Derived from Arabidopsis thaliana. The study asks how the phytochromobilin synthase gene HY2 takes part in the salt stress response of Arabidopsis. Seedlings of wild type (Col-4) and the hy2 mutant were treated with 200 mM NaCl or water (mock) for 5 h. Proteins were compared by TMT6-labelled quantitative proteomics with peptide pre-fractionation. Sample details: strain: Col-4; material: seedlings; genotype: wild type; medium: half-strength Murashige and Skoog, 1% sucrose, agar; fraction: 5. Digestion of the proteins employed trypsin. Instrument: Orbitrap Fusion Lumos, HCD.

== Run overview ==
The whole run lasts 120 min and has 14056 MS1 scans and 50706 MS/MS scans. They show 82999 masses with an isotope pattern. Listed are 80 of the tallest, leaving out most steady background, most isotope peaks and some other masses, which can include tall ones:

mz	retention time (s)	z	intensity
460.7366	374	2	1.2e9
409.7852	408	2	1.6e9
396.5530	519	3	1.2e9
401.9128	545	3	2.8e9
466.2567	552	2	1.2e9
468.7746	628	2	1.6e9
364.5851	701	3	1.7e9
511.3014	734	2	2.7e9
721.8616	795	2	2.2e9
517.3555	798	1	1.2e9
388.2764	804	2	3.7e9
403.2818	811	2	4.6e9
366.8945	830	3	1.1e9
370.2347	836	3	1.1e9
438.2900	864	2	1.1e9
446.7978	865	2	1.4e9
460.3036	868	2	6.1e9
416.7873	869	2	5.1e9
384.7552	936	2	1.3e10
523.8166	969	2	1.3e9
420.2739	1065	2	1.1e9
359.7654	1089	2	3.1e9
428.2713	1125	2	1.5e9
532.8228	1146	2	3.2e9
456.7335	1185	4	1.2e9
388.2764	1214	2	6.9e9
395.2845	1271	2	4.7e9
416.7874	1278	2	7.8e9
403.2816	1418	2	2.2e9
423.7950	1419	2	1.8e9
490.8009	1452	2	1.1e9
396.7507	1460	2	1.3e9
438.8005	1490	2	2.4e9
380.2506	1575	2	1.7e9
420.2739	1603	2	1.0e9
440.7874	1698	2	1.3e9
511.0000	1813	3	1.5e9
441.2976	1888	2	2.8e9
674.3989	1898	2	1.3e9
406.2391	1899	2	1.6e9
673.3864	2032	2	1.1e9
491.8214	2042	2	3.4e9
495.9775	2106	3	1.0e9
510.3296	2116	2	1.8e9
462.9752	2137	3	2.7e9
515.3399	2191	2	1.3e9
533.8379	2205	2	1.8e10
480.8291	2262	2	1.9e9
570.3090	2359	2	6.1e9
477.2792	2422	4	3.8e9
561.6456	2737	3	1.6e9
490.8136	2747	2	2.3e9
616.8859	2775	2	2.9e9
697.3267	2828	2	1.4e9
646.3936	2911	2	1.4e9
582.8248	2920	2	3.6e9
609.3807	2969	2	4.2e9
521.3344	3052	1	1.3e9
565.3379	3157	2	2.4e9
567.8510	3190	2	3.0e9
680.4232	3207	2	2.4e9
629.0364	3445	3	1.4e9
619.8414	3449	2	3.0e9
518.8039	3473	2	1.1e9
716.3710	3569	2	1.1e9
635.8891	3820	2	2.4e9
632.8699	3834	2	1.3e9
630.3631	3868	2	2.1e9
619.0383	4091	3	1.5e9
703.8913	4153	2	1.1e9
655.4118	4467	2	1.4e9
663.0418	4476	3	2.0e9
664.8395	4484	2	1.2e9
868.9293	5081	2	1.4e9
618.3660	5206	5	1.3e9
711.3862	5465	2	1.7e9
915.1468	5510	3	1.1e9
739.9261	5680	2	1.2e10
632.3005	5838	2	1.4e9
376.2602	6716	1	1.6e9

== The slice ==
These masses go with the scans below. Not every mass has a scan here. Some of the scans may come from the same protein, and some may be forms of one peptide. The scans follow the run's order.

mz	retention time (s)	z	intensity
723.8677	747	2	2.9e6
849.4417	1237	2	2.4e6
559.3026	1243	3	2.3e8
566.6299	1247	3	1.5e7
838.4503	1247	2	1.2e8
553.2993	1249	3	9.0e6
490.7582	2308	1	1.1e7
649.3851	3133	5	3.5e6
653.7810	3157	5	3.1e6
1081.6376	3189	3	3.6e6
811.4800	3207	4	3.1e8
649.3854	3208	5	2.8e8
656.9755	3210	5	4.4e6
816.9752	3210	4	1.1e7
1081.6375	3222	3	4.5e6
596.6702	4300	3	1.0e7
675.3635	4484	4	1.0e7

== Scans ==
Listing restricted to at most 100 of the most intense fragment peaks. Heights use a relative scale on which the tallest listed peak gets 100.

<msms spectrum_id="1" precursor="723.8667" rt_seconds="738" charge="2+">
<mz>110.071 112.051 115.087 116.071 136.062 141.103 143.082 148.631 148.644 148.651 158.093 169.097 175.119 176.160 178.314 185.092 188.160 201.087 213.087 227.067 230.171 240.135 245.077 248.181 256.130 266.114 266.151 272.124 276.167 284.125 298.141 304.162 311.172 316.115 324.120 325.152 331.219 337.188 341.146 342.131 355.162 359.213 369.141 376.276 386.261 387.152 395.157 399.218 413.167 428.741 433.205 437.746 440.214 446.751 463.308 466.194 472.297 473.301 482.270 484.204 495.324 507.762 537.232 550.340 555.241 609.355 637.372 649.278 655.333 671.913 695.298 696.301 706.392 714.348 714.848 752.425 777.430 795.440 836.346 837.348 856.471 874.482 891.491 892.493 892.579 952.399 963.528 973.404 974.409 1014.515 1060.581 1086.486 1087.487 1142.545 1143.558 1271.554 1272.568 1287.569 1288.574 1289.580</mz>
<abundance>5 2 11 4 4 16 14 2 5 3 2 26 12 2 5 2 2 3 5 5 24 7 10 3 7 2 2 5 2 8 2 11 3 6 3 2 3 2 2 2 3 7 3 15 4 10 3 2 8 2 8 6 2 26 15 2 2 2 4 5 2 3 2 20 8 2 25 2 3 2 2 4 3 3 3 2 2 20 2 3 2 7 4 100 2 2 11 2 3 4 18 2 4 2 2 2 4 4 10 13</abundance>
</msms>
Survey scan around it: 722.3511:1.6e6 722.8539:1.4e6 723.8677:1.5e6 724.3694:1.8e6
Proposed sequence: AAEDPAPASSSSK[TMT6plex]
Reliability: 0.99
Protein: Photosystem I reaction center subunit IV A, chloroplastic (PSAE1, Q9S831)
Identified fragments:
ion	m/z
y7	892.493
y7(2+)	446.751
PA internal	169.097
y4	637.372
intact tag	230.171
y3	550.340
y6	795.440
y9	1060.581
PA-CO internal	141.103
y2	463.308
y1	376.276
b2	143.082
a2	115.087
y8	963.528
b4	387.152
ED internal	245.077
b6	555.241
DPA internal	284.125
AEDP internal	413.167
PAS internal	256.130
APA internal	240.135
y7-H2O	874.482
AED internal	316.115
y7-H2O(2+)	437.746
b5	484.204
DP internal	213.087
ED-H2O internal	227.067
b3	272.124
y8(2+)	482.270
EDP-H2O internal	324.120
b4-H2O	369.141
y5-H2O	706.392
AE internal	201.087
DP-CO internal	185.092
PAPA internal	337.188
EDP internal	342.131
b5-H2O	466.194
y6-H2O	777.430
PAP internal	266.151
b6-H2O	537.232

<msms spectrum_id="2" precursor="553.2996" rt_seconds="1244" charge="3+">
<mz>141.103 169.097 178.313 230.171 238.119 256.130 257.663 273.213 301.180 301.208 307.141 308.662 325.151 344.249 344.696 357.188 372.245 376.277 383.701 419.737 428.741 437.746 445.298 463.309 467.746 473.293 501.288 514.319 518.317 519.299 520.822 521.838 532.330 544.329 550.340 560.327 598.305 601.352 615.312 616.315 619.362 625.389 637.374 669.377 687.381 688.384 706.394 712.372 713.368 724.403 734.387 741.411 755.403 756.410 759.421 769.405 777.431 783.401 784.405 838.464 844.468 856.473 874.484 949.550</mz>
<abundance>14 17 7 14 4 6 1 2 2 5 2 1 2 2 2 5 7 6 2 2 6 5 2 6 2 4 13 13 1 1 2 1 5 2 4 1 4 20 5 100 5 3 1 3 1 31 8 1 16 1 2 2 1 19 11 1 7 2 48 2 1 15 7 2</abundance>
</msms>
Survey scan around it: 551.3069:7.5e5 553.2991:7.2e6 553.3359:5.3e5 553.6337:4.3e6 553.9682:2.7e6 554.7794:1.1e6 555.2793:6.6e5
Proposed sequence: no confident match

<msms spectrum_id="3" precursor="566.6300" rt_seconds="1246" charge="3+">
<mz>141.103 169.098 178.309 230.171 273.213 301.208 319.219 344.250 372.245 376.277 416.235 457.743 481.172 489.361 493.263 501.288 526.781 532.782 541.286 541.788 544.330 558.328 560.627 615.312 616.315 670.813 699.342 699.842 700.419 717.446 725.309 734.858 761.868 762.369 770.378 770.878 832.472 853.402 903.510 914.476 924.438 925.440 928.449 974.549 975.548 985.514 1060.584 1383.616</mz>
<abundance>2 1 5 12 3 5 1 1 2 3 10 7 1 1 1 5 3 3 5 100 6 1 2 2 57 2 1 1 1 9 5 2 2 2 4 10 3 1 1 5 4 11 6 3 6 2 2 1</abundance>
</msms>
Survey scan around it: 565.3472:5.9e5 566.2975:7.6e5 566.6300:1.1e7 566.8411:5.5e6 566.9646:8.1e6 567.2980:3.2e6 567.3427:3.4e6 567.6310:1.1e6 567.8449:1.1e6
Proposed sequence: no confident match

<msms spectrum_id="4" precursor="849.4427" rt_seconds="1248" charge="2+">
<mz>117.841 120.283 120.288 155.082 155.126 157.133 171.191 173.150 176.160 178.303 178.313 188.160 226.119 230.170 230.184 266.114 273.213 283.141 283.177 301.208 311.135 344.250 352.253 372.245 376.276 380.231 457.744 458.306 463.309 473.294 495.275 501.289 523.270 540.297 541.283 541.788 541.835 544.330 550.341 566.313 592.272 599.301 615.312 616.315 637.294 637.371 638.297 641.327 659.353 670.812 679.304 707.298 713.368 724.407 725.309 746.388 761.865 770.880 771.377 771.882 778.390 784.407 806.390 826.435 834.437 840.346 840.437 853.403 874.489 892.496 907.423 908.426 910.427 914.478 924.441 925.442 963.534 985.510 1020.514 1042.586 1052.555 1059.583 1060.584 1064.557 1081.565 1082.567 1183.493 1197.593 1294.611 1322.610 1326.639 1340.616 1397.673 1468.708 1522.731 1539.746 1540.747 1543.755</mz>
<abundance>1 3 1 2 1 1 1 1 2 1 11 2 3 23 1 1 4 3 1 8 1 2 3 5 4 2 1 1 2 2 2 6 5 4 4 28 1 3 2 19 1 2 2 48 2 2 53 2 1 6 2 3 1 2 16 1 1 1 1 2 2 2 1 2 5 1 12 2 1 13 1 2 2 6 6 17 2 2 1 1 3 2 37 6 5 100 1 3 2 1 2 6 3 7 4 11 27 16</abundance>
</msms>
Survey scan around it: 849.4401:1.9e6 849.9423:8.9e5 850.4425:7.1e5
Proposed sequence: unknown

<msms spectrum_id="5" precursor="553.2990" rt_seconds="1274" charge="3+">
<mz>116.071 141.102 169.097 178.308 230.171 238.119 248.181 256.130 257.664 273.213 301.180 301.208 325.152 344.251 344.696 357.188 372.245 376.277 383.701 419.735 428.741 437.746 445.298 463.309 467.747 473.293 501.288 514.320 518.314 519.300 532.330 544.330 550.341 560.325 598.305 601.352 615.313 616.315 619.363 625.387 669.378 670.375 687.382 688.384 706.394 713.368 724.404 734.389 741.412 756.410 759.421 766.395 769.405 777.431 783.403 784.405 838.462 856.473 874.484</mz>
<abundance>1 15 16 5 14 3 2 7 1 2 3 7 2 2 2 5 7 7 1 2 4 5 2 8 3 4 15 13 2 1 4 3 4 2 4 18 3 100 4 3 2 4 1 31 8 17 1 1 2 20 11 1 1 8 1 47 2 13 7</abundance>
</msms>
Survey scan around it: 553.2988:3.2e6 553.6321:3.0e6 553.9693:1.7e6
Proposed sequence: none found

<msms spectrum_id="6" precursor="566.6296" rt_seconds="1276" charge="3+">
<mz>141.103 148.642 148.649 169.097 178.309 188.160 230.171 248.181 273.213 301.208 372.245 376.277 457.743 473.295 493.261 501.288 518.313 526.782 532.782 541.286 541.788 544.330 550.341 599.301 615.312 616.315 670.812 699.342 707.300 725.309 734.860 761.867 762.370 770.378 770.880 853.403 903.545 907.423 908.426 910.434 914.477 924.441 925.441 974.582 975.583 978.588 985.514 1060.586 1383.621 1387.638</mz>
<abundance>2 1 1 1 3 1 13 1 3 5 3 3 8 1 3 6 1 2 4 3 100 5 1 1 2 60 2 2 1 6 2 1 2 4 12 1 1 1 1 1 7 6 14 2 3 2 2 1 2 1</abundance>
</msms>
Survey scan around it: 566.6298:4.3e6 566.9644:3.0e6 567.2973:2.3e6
Proposed sequence: unidentified

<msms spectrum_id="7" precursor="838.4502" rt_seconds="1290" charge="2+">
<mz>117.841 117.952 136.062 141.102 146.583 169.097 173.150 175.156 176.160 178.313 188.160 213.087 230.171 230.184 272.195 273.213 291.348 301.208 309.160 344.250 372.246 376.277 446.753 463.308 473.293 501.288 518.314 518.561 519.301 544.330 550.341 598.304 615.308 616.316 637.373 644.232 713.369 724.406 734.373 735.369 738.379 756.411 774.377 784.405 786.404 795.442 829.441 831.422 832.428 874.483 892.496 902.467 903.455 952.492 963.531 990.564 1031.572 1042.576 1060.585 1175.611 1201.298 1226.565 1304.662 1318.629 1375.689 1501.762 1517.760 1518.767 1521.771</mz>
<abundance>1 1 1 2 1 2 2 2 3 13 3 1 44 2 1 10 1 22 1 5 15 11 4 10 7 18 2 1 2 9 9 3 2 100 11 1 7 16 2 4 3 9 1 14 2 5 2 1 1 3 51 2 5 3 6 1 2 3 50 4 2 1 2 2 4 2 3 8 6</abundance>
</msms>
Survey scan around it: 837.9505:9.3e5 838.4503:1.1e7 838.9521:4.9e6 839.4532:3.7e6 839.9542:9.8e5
Relative to scan 1, the neutral mass is about 229.17 Da heavier. The peaks in common include scan 1's y2, y3, y4, y6, y7, y7(2+), y8 and y9. Shifted by that mass: that scan's b2 to 372.246, b3 to 501.288, b4 to 616.316, b5 to 713.369, b6 to 784.405.
Proposed sequence: [TMT6plex]-AAEDPAPASSSSK[TMT6plex]
Reliability: 0.99
Protein: Photosystem I reaction center subunit IV A, chloroplastic (PSAE1, Q9S831)
Identified fragments:
ion	m/z
b4	616.316
y7	892.496
y9	1060.585
intact tag	230.171
b1	301.208
b3	501.288
y5	724.406
b2	372.246
b6	784.405
y4	637.373
y1	376.277
y2	463.308
a1	273.213
a6	756.411
y3	550.341
b5	713.369
a3	473.293
y8	963.531
a2	344.250
y6	795.442
y7(2+)	446.753
y12	1375.689
y10	1175.611
b4-H2O	598.304
y9-H2O	1042.576
y7-H2O	874.483
b8	952.492
y11	1304.662
PA-CO internal	141.102
PA internal	169.097
precursor-H2O(2+)	829.441
DP internal	213.087

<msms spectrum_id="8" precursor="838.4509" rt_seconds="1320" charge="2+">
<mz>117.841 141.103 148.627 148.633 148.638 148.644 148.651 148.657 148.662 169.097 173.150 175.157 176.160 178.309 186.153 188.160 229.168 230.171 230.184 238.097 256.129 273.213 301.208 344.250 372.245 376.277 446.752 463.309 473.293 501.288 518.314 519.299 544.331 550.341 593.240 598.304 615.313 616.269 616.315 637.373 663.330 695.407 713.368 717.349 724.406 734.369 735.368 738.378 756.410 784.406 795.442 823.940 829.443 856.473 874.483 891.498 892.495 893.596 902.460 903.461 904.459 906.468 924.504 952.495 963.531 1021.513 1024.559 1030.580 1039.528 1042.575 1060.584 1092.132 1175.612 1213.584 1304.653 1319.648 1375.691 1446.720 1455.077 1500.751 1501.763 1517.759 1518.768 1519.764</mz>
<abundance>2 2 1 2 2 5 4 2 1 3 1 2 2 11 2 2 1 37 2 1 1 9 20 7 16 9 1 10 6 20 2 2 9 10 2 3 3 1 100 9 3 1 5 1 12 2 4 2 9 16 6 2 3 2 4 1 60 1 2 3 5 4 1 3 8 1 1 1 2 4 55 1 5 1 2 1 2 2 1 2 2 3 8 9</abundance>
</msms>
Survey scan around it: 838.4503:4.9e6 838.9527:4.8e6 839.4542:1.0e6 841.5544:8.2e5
The same precursor as scan 7. Recurring here: that scan's y6, y7, y7(2+), y8, y9, y10, y11 and y12.
Proposed sequence: [TMT6plex]-AAEDPAPASSSSK[TMT6plex]
Reliability: 0.99
Protein: Photosystem I reaction center subunit IV A, chloroplastic (PSAE1, Q9S831)
Identified fragments:
ion	m/z
b4	616.315
y7	892.495
y9	1060.584
intact tag	230.171
b1	301.208
b3	501.288
b6	784.406
b2	372.245
y5	724.406
y3	550.341
y2	463.309
y1	376.277
a6	756.410
a1	273.213
y4	637.373
y8	963.531
a2	344.250
y6	795.442
a3	473.293
b5	713.368
y10	1175.612
y7-H2O	874.483
y9-H2O	1042.575
b8	952.495
b4-H2O	598.304
PA internal	169.097
precursor-H2O(2+)	829.443
b9	1039.528
y11	1304.653
PA-CO internal	141.103
y12	1375.691
PAS internal	256.129
b11	1213.584
a8	924.504
y7(2+)	446.752
b9-H2O	1021.513

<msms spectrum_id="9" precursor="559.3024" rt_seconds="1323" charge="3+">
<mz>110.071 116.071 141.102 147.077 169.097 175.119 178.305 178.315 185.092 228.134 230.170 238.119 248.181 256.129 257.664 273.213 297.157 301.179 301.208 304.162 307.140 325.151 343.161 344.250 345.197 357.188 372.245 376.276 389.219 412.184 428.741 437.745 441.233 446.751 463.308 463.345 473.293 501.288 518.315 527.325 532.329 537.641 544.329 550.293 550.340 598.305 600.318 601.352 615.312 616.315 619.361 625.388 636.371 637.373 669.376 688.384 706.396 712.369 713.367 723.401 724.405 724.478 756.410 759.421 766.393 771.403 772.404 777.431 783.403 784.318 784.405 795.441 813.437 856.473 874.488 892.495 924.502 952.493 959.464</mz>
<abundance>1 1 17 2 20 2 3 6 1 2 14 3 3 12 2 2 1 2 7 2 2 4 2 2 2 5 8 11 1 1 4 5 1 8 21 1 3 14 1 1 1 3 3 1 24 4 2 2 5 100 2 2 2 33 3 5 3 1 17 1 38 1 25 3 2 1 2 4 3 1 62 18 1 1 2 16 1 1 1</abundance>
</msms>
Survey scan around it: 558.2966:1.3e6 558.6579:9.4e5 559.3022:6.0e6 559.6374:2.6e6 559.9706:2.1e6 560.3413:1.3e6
The same neutral mass as scan 7, in a different charge state. Shared peaks include that scan's y1, y2, y3, y4, y5, y6, y7 and y7(2+).
Proposed sequence: [TMT6plex]-AAEDPAPASSSSK[TMT6plex]
Reliability: 0.99
Protein: Photosystem I reaction center subunit IV A, chloroplastic (PSAE1, Q9S831)
Identified fragments:
ion	m/z
b4	616.315
b6	784.405
y5	724.405
y4	637.373
a6	756.410
y3	550.340
y2	463.308
PA internal	169.097
y6	795.441
b5	713.367
PA-CO internal	141.102
y7	892.495
intact tag	230.170
b3	501.288
PAS internal	256.129
y1	376.276
y7(2+)	446.751
b2	372.245
b1	301.208
y7-H2O(2+)	437.745
y6-H2O	777.431
b4-H2O	598.305
PAS-H2O internal	238.119
y5-H2O	706.396
a3	473.293
b6-H2O	766.393
a2	344.250
y7-H2O	874.488
a1	273.213
PASS internal	343.161
y4-H2O	619.361
b8	952.493
y3-H2O	532.329
a8	924.502
y6-H2O(2+)	389.219

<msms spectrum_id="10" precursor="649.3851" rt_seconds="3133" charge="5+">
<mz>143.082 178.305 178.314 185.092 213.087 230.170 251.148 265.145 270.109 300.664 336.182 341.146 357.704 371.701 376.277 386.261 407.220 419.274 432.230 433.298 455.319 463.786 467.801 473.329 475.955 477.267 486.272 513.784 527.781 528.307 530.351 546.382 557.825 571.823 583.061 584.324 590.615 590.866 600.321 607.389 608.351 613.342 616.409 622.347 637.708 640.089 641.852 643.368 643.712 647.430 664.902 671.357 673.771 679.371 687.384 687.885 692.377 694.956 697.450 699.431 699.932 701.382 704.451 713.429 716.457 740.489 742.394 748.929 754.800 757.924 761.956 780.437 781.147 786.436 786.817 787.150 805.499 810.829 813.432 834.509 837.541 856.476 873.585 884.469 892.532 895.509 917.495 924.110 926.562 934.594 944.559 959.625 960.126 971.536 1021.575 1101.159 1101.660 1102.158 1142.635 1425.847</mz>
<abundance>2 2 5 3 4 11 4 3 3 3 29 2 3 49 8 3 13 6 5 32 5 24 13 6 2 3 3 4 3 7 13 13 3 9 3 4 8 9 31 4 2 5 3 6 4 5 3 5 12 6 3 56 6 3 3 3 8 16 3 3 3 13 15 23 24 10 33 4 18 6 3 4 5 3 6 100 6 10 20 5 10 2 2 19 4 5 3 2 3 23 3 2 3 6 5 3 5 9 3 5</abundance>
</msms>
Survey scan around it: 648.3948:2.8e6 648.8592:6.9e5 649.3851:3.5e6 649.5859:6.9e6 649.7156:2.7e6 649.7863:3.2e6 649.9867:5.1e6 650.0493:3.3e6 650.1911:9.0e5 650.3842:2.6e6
Proposed sequence: [TMT6plex]-DSPAAAAAPDGATATK[TMT6plex]PK[TMT6plex]PPPIGPK[TMT6plex]
Reliability: 0.99
Protein: Photosystem I reaction center subunit IV A, chloroplastic (PSAE1, Q9S831)
Identified fragments:
ion	m/z
y17(3+)	787.150
b5	671.357
b6	742.394
b4	600.321
y15(3+)	716.457
y7	934.594
b7	813.432
b8	884.469
y16(3+)	754.800
y9(2+)	694.956
y3	530.351
y7(2+)	467.801
intact tag	230.170
y5	740.489
y6	837.541
y18(3+)	810.829
y1	376.277
y13(3+)	673.771
y2	473.329
y6(2+)	419.274
b2	432.230
y2-H2O	455.319
y19(3+)	834.509
y12(3+)	640.089
PD internal	213.087
y11(3+)	616.409
y12(2+)+i	960.126
y14(3+)	697.450
PDG internal	270.109
SP internal	185.092
AA internal	143.082
y12(2+)	959.625
APDG internal	341.146
y10(2+)	873.585
a8	856.476
y11(2+)	924.110

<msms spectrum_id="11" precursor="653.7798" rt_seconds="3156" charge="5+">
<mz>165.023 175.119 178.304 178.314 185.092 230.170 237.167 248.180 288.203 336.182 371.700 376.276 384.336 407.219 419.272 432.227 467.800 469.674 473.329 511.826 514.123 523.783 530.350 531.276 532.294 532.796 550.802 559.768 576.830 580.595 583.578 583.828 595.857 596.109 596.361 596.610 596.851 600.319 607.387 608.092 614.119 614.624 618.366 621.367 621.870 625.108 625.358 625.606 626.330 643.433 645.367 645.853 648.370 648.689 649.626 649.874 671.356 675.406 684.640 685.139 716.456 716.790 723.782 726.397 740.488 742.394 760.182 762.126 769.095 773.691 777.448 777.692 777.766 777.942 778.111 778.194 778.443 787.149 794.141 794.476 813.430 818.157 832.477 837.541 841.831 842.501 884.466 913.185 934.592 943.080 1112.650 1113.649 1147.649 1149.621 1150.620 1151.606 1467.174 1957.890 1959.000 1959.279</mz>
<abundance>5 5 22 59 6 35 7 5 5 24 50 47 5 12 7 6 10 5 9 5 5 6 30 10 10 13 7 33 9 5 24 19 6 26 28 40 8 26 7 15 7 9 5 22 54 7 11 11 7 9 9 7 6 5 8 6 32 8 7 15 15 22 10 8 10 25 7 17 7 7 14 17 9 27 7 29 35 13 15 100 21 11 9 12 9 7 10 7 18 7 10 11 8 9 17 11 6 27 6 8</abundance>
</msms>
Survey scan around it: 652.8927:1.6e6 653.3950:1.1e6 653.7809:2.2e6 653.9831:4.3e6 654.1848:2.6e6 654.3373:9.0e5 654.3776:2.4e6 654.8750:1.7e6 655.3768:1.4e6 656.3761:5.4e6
Relative to scan 10, this peptide measures about 21.97 Da heavier. Shared peaks include scan 10's y2, y3, y5, y6, y6(2+), y7, y7(2+) and y15(3+). Moved by the same mass, divided by the ion's charge: that scan's y16(3+) to 762.126, y17(3+) to 794.476, y18(3+) to 818.157, y19(3+) to 841.831.
Proposed sequence: [TMT6plex]-DSPAAAAAPDGATATK[TMT6plex]PK[TMT6plex]PPPIGPK[TMT6plex] plus a sodium ion in place of a proton (+21.982 Da), site not determined
Reliability: 0.90
Protein: Photosystem I reaction center subunit IV A, chloroplastic (PSAE1, Q9S831)
Identified fragments:
ion	m/z
y17(3+)	794.476
y1	376.276
intact tag	230.170
b5	671.356
y3	530.350
b4	600.319
b6	742.394
y15(3+)+i	716.790
b7	813.430
y7	934.592
y16(3+)	762.126
y15(3+)	716.456
y6	837.541
y18(3+)	818.157
y7(2+)	467.800
y5	740.488
b8	884.466
y19(3+)	841.831
y2	473.329
b18(3+)	777.766
y4	643.433
y2(2+)	237.167
y6(2+)	419.272
b2	432.227

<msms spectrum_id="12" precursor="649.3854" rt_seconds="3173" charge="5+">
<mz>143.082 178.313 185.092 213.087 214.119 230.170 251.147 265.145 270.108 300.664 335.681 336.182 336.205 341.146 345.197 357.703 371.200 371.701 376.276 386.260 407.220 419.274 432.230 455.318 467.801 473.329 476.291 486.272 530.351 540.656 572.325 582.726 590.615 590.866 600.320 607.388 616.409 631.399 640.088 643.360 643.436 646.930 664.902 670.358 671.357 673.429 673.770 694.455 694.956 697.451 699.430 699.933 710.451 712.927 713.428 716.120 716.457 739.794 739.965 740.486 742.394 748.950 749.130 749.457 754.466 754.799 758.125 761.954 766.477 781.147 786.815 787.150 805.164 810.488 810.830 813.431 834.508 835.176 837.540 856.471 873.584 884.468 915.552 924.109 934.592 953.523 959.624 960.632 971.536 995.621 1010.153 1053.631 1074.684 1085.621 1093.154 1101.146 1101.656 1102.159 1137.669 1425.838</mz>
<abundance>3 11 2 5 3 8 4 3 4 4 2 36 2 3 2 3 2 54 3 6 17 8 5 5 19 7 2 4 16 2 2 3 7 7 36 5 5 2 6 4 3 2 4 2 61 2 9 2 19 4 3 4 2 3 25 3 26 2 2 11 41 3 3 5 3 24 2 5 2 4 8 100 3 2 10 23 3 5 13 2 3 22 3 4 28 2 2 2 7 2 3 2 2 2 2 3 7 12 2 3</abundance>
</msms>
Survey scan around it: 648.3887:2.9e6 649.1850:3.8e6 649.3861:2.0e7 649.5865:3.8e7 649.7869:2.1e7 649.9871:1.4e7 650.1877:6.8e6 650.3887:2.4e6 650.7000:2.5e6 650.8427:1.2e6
The same precursor as scan 10. Recurring here: that scan's y12(3+), y13(3+), y14(3+), y15(3+), y16(3+), y17(3+), y18(3+) and y19(3+).
Proposed sequence: [TMT6plex]-DSPAAAAAPDGATATK[TMT6plex]PK[TMT6plex]PPPIGPK[TMT6plex]
Reliability: 0.99
Protein: Photosystem I reaction center subunit IV A, chloroplastic (PSAE1, Q9S831)
Identified fragments:
ion	m/z
y17(3+)	787.150
b5	671.357
b6	742.394
b4	600.320
y7	934.592
y15(3+)	716.457
y16(3+)	754.799
b7	813.431
b8	884.468
y7(2+)	467.801
y9(2+)	694.956
y3	530.351
y6	837.540
y5	740.486
y18(3+)	810.830
y13(3+)	673.770
intact tag	230.170
y6(2+)	419.274
y2	473.329
y12(3+)	640.088
b2	432.230
y11(3+)	616.409
y2-H2O	455.318
PD internal	213.087
PDG internal	270.108
y11(2+)	924.109
a5	643.360
y14(3+)	697.451
y19(3+)	834.508
y10(3+)	582.726
y10(2+)	873.584
AA internal	143.082
y4	643.436
AAA internal	214.119
y13(2+)	1010.153
APDG internal	341.146
y1	376.276
a8	856.471
b1	345.197
y12(2+)	959.624
SP internal	185.092
TATK[TMT6plex] internal	631.399
a4	572.325

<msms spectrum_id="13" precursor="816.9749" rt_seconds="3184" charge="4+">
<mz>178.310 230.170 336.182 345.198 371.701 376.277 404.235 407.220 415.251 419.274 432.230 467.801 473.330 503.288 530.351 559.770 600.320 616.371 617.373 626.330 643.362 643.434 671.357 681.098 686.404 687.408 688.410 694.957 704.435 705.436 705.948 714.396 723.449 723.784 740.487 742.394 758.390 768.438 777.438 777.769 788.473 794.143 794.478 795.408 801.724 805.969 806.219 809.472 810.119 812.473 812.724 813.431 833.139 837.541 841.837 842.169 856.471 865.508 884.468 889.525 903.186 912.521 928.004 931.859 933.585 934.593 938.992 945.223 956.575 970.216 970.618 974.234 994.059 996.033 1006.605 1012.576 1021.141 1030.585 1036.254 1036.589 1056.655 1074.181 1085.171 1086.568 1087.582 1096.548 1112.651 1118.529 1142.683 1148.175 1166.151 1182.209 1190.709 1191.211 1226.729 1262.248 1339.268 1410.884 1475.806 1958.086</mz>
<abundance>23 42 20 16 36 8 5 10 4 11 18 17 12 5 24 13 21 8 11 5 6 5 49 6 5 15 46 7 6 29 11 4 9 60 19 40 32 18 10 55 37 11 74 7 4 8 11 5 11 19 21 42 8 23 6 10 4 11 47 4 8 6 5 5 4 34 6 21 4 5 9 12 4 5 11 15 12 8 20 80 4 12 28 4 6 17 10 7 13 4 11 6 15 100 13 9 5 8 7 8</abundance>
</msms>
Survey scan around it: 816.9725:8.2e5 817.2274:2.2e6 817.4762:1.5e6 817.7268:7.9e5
The same neutral mass and time as scan 11, whose y4, y5, y6, y6(2+), y7, y7(2+), y17(3+) and y19(3+) recur. So it is probably the same peptide, although on its own this scan gives no match.
Proposed sequence: unknown

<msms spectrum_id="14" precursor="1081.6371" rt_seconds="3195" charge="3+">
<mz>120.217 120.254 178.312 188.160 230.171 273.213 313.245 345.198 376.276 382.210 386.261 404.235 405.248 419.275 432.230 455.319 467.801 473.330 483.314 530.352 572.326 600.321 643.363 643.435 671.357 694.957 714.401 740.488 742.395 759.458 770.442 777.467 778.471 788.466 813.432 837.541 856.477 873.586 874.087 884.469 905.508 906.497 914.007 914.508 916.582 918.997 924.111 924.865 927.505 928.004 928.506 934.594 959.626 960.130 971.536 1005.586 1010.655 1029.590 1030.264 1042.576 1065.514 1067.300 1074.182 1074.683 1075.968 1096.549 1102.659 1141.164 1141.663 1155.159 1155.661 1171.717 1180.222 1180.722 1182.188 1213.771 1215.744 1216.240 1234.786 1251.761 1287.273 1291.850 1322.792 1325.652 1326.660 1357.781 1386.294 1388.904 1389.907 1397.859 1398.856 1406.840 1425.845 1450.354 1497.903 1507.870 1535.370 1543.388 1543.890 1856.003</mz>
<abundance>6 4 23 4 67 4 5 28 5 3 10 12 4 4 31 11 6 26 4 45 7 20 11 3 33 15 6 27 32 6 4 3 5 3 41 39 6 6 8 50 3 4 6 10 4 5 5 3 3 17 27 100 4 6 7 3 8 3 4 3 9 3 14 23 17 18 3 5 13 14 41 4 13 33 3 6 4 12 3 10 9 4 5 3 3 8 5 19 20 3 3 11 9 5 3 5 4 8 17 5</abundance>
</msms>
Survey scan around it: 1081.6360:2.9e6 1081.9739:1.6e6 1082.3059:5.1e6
The same neutral mass as scan 10, at another charge. Shared peaks include that scan's y6, y6(2+), y7, y7(2+), y9(2+), y10(2+), y11(2+) and y12(2+).
Proposed sequence: [TMT6plex]-DSPAAAAAPDGATATK[TMT6plex]PK[TMT6plex]PPPIGPK[TMT6plex]
Reliability: 0.99
Protein: Photosystem I reaction center subunit IV A, chloroplastic (PSAE1, Q9S831)
Identified fragments:
ion	m/z
y7	934.594
intact tag	230.171
b8	884.469
y3	530.352
b7	813.432
y6	837.541
b5	671.357
y17(2+)+i	1180.722
b6	742.395
b2	432.230
b1	345.198
y5	740.488
b16(2+)+i	928.506
y2	473.330
y15(2+)+i	1074.683
b4	600.321
y9+i	1389.907
y9	1388.904
b10	1096.549
b16(2+)	928.004
precursor-NH3(3+)	1075.968
y9(2+)	694.957
y15(2+)	1074.182
b18(2+)	1155.159
y17(2+)	1180.222
a2	404.235
a5	643.363
y2-H2O	455.319
y10(2+)+i	874.087
a4	572.326
y12(2+)+i	960.130
y10(2+)	873.586
a6	714.401
y7(2+)	467.801
a8	856.477
y11(2+)	924.111
y1	376.276
b16-H2O(2+)	918.997
y12(2+)	959.626
y8	1291.850
PPPI internal	405.248
y6(2+)	419.275
y18(2+)	1215.744
y17-NH3(2+)	1171.717
y4	643.435
b13+i	1326.660
b13	1325.652
PAAAA internal	382.210

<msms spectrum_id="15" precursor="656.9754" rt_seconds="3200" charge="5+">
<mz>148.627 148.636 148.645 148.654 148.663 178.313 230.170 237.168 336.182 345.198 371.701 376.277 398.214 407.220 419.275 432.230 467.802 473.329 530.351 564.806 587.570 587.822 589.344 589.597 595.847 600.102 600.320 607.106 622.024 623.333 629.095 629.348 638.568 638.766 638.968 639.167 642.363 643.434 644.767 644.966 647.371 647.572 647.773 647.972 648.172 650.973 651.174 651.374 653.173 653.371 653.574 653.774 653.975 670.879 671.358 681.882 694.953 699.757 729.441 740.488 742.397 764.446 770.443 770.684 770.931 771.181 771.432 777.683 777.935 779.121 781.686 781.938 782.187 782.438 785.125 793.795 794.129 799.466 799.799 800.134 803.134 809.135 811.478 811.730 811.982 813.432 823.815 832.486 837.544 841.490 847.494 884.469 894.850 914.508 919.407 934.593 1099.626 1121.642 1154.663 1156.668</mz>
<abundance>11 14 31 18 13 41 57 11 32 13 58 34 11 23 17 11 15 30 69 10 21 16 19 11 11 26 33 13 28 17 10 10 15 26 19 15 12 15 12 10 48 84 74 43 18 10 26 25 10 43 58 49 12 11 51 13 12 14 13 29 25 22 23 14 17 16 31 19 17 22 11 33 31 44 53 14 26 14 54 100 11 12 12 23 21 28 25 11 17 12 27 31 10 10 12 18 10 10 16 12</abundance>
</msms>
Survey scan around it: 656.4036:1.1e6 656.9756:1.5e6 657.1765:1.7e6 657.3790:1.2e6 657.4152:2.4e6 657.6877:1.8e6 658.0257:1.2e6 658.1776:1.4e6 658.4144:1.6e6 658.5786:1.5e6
Relative to scan 12, this peptide measures about 37.95 Da heavier. Shared peaks include that scan's y3, y4, y5, y6, y6(2+), y7, y7(2+) and y9(2+). Shifted by that mass, divided by the ion's charge: that scan's y17(3+) to 799.799.
Proposed sequence: [TMT6plex]-DSPAAAAAPDGATATK[TMT6plex]PK[TMT6plex]PPPIGPK[TMT6plex], carrying a calcium ion in place of two protons (+37.947 Da) at an undetermined site
Reliability: 0.90
Protein: Photosystem I reaction center subunit IV A, chloroplastic (PSAE1, Q9S831)
Identified fragments:
ion	m/z
y17(3+)+i	800.134
y3	530.351
precursor-NH3(5+)	653.574
intact tag	230.170
y17(3+)	799.799
b5	671.358
precursor-NH3(5+)+i	653.774
precursor-H2O(5+)	653.371
y1	376.277
b4	600.320
b8	884.469
y2	473.329
y5	740.488
b7	813.432
b6	742.397
y7	934.593
y6	837.544
y6(2+)	419.275
y7(2+)	467.802
y4	643.434
b1	345.198
y9(2+)	694.953
precursor-NH3(5+)+2i	653.975
y2(2+)	237.168
b2	432.230

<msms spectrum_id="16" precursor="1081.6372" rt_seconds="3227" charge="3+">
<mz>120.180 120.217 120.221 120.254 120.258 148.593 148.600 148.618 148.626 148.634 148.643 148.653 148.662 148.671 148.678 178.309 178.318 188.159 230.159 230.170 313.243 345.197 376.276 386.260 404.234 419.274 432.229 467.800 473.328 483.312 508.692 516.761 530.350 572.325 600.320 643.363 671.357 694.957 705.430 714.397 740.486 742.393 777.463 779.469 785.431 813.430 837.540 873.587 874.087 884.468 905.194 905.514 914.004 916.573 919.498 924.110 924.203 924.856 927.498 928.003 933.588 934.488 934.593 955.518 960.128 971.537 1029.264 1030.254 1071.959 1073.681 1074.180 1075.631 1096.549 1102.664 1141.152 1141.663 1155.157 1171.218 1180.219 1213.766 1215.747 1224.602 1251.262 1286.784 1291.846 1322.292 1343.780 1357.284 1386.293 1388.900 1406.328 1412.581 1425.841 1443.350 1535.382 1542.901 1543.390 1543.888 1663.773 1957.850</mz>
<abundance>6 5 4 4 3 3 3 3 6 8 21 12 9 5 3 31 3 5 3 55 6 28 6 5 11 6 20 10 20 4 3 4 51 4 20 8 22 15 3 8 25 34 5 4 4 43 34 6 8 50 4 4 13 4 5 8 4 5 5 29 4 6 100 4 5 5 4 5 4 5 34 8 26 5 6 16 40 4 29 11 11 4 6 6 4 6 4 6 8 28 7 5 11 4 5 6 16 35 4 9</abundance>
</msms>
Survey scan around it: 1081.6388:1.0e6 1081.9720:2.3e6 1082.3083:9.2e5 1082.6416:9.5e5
Same precursor as scan 14. Shared peaks include that scan's y8, y9, y9(2+), y10(2+), y11(2+), y15(2+), y17(2+) and y18(2+).
Proposed sequence: [TMT6plex]-DSPAAAAAPDGATATK[TMT6plex]PK[TMT6plex]PPPIGPK[TMT6plex]
Reliability: 0.99
Protein: Photosystem I reaction center subunit IV A, chloroplastic (PSAE1, Q9S831)
Identified fragments:
ion	m/z
y7	934.593
intact tag	230.170
y3	530.350
b8	884.468
b7	813.430
b18(2+)	1155.157
y6	837.540
b6	742.393
y15(2+)	1074.180
y17(2+)	1180.219
b16(2+)	928.003
b1	345.197
y9	1388.900
b10	1096.549
y5	740.486
b5	671.357
y2	473.328
b2	432.229
b4	600.320
y9(2+)	694.957
a2	404.234
y18(2+)	1215.747
y7(2+)	467.800
y11(2+)	924.110
a6	714.397
a5	643.363
precursor-H2O(3+)	1075.631
y10(2+)+i	874.087
y23(2+)	1406.328
y19(2+)	1251.262
y21(2+)	1322.292
y10(2+)	873.587
y20(2+)	1286.784
y1	376.276
b22(2+)	1357.284
y6(2+)	419.274
a7	785.431
y8	1291.846
b12	1224.602
a4	572.325
y17-H2O(2+)	1171.218

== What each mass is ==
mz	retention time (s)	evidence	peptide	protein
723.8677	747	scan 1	AAEDPAPASSSSK[TMT6plex]	PSAE1
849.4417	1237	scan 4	not assigned	-
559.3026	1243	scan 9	[TMT6plex]-AAEDPAPASSSSK[TMT6plex]	PSAE1
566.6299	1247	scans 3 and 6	not assigned	-
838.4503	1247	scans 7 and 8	[TMT6plex]-AAEDPAPASSSSK[TMT6plex]	PSAE1
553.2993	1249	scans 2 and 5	not assigned	-
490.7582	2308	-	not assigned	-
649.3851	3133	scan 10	[TMT6plex]-DSPAAAAAPDGATATK[TMT6plex]PK[TMT6plex]PPPIGPK[TMT6plex]	PSAE1
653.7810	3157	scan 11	[TMT6plex]-DSPAAAAAPDGATATK[TMT6plex]PK[TMT6plex]PPPIGPK[TMT6plex] with a sodium ion in place of a proton (+21.982 Da); the site is not settled	PSAE1
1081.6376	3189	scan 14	[TMT6plex]-DSPAAAAAPDGATATK[TMT6plex]PK[TMT6plex]PPPIGPK[TMT6plex]	PSAE1
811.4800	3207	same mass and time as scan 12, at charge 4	[TMT6plex]-DSPAAAAAPDGATATK[TMT6plex]PK[TMT6plex]PPPIGPK[TMT6plex]	PSAE1
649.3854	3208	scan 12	[TMT6plex]-DSPAAAAAPDGATATK[TMT6plex]PK[TMT6plex]PPPIGPK[TMT6plex]	PSAE1
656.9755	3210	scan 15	[TMT6plex]-DSPAAAAAPDGATATK[TMT6plex]PK[TMT6plex]PPPIGPK[TMT6plex] plus a calcium ion in place of two protons (+37.947 Da), site not determined	PSAE1
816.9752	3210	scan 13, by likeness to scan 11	[TMT6plex]-DSPAAAAAPDGATATK[TMT6plex]PK[TMT6plex]PPPIGPK[TMT6plex], carrying a sodium ion in place of a proton (+21.982 Da) at an undetermined site	PSAE1
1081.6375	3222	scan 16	[TMT6plex]-DSPAAAAAPDGATATK[TMT6plex]PK[TMT6plex]PPPIGPK[TMT6plex]	PSAE1
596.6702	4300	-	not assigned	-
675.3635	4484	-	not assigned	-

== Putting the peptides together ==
- Scans 1, 7, 8, 9, 10, 11, 12, 14, 15 and 16: 2 peptides of Photosystem I reaction center subunit IV A, chloroplastic (PSAE1, Q9S831). These scans cover residues 45-82 of its 143 residues.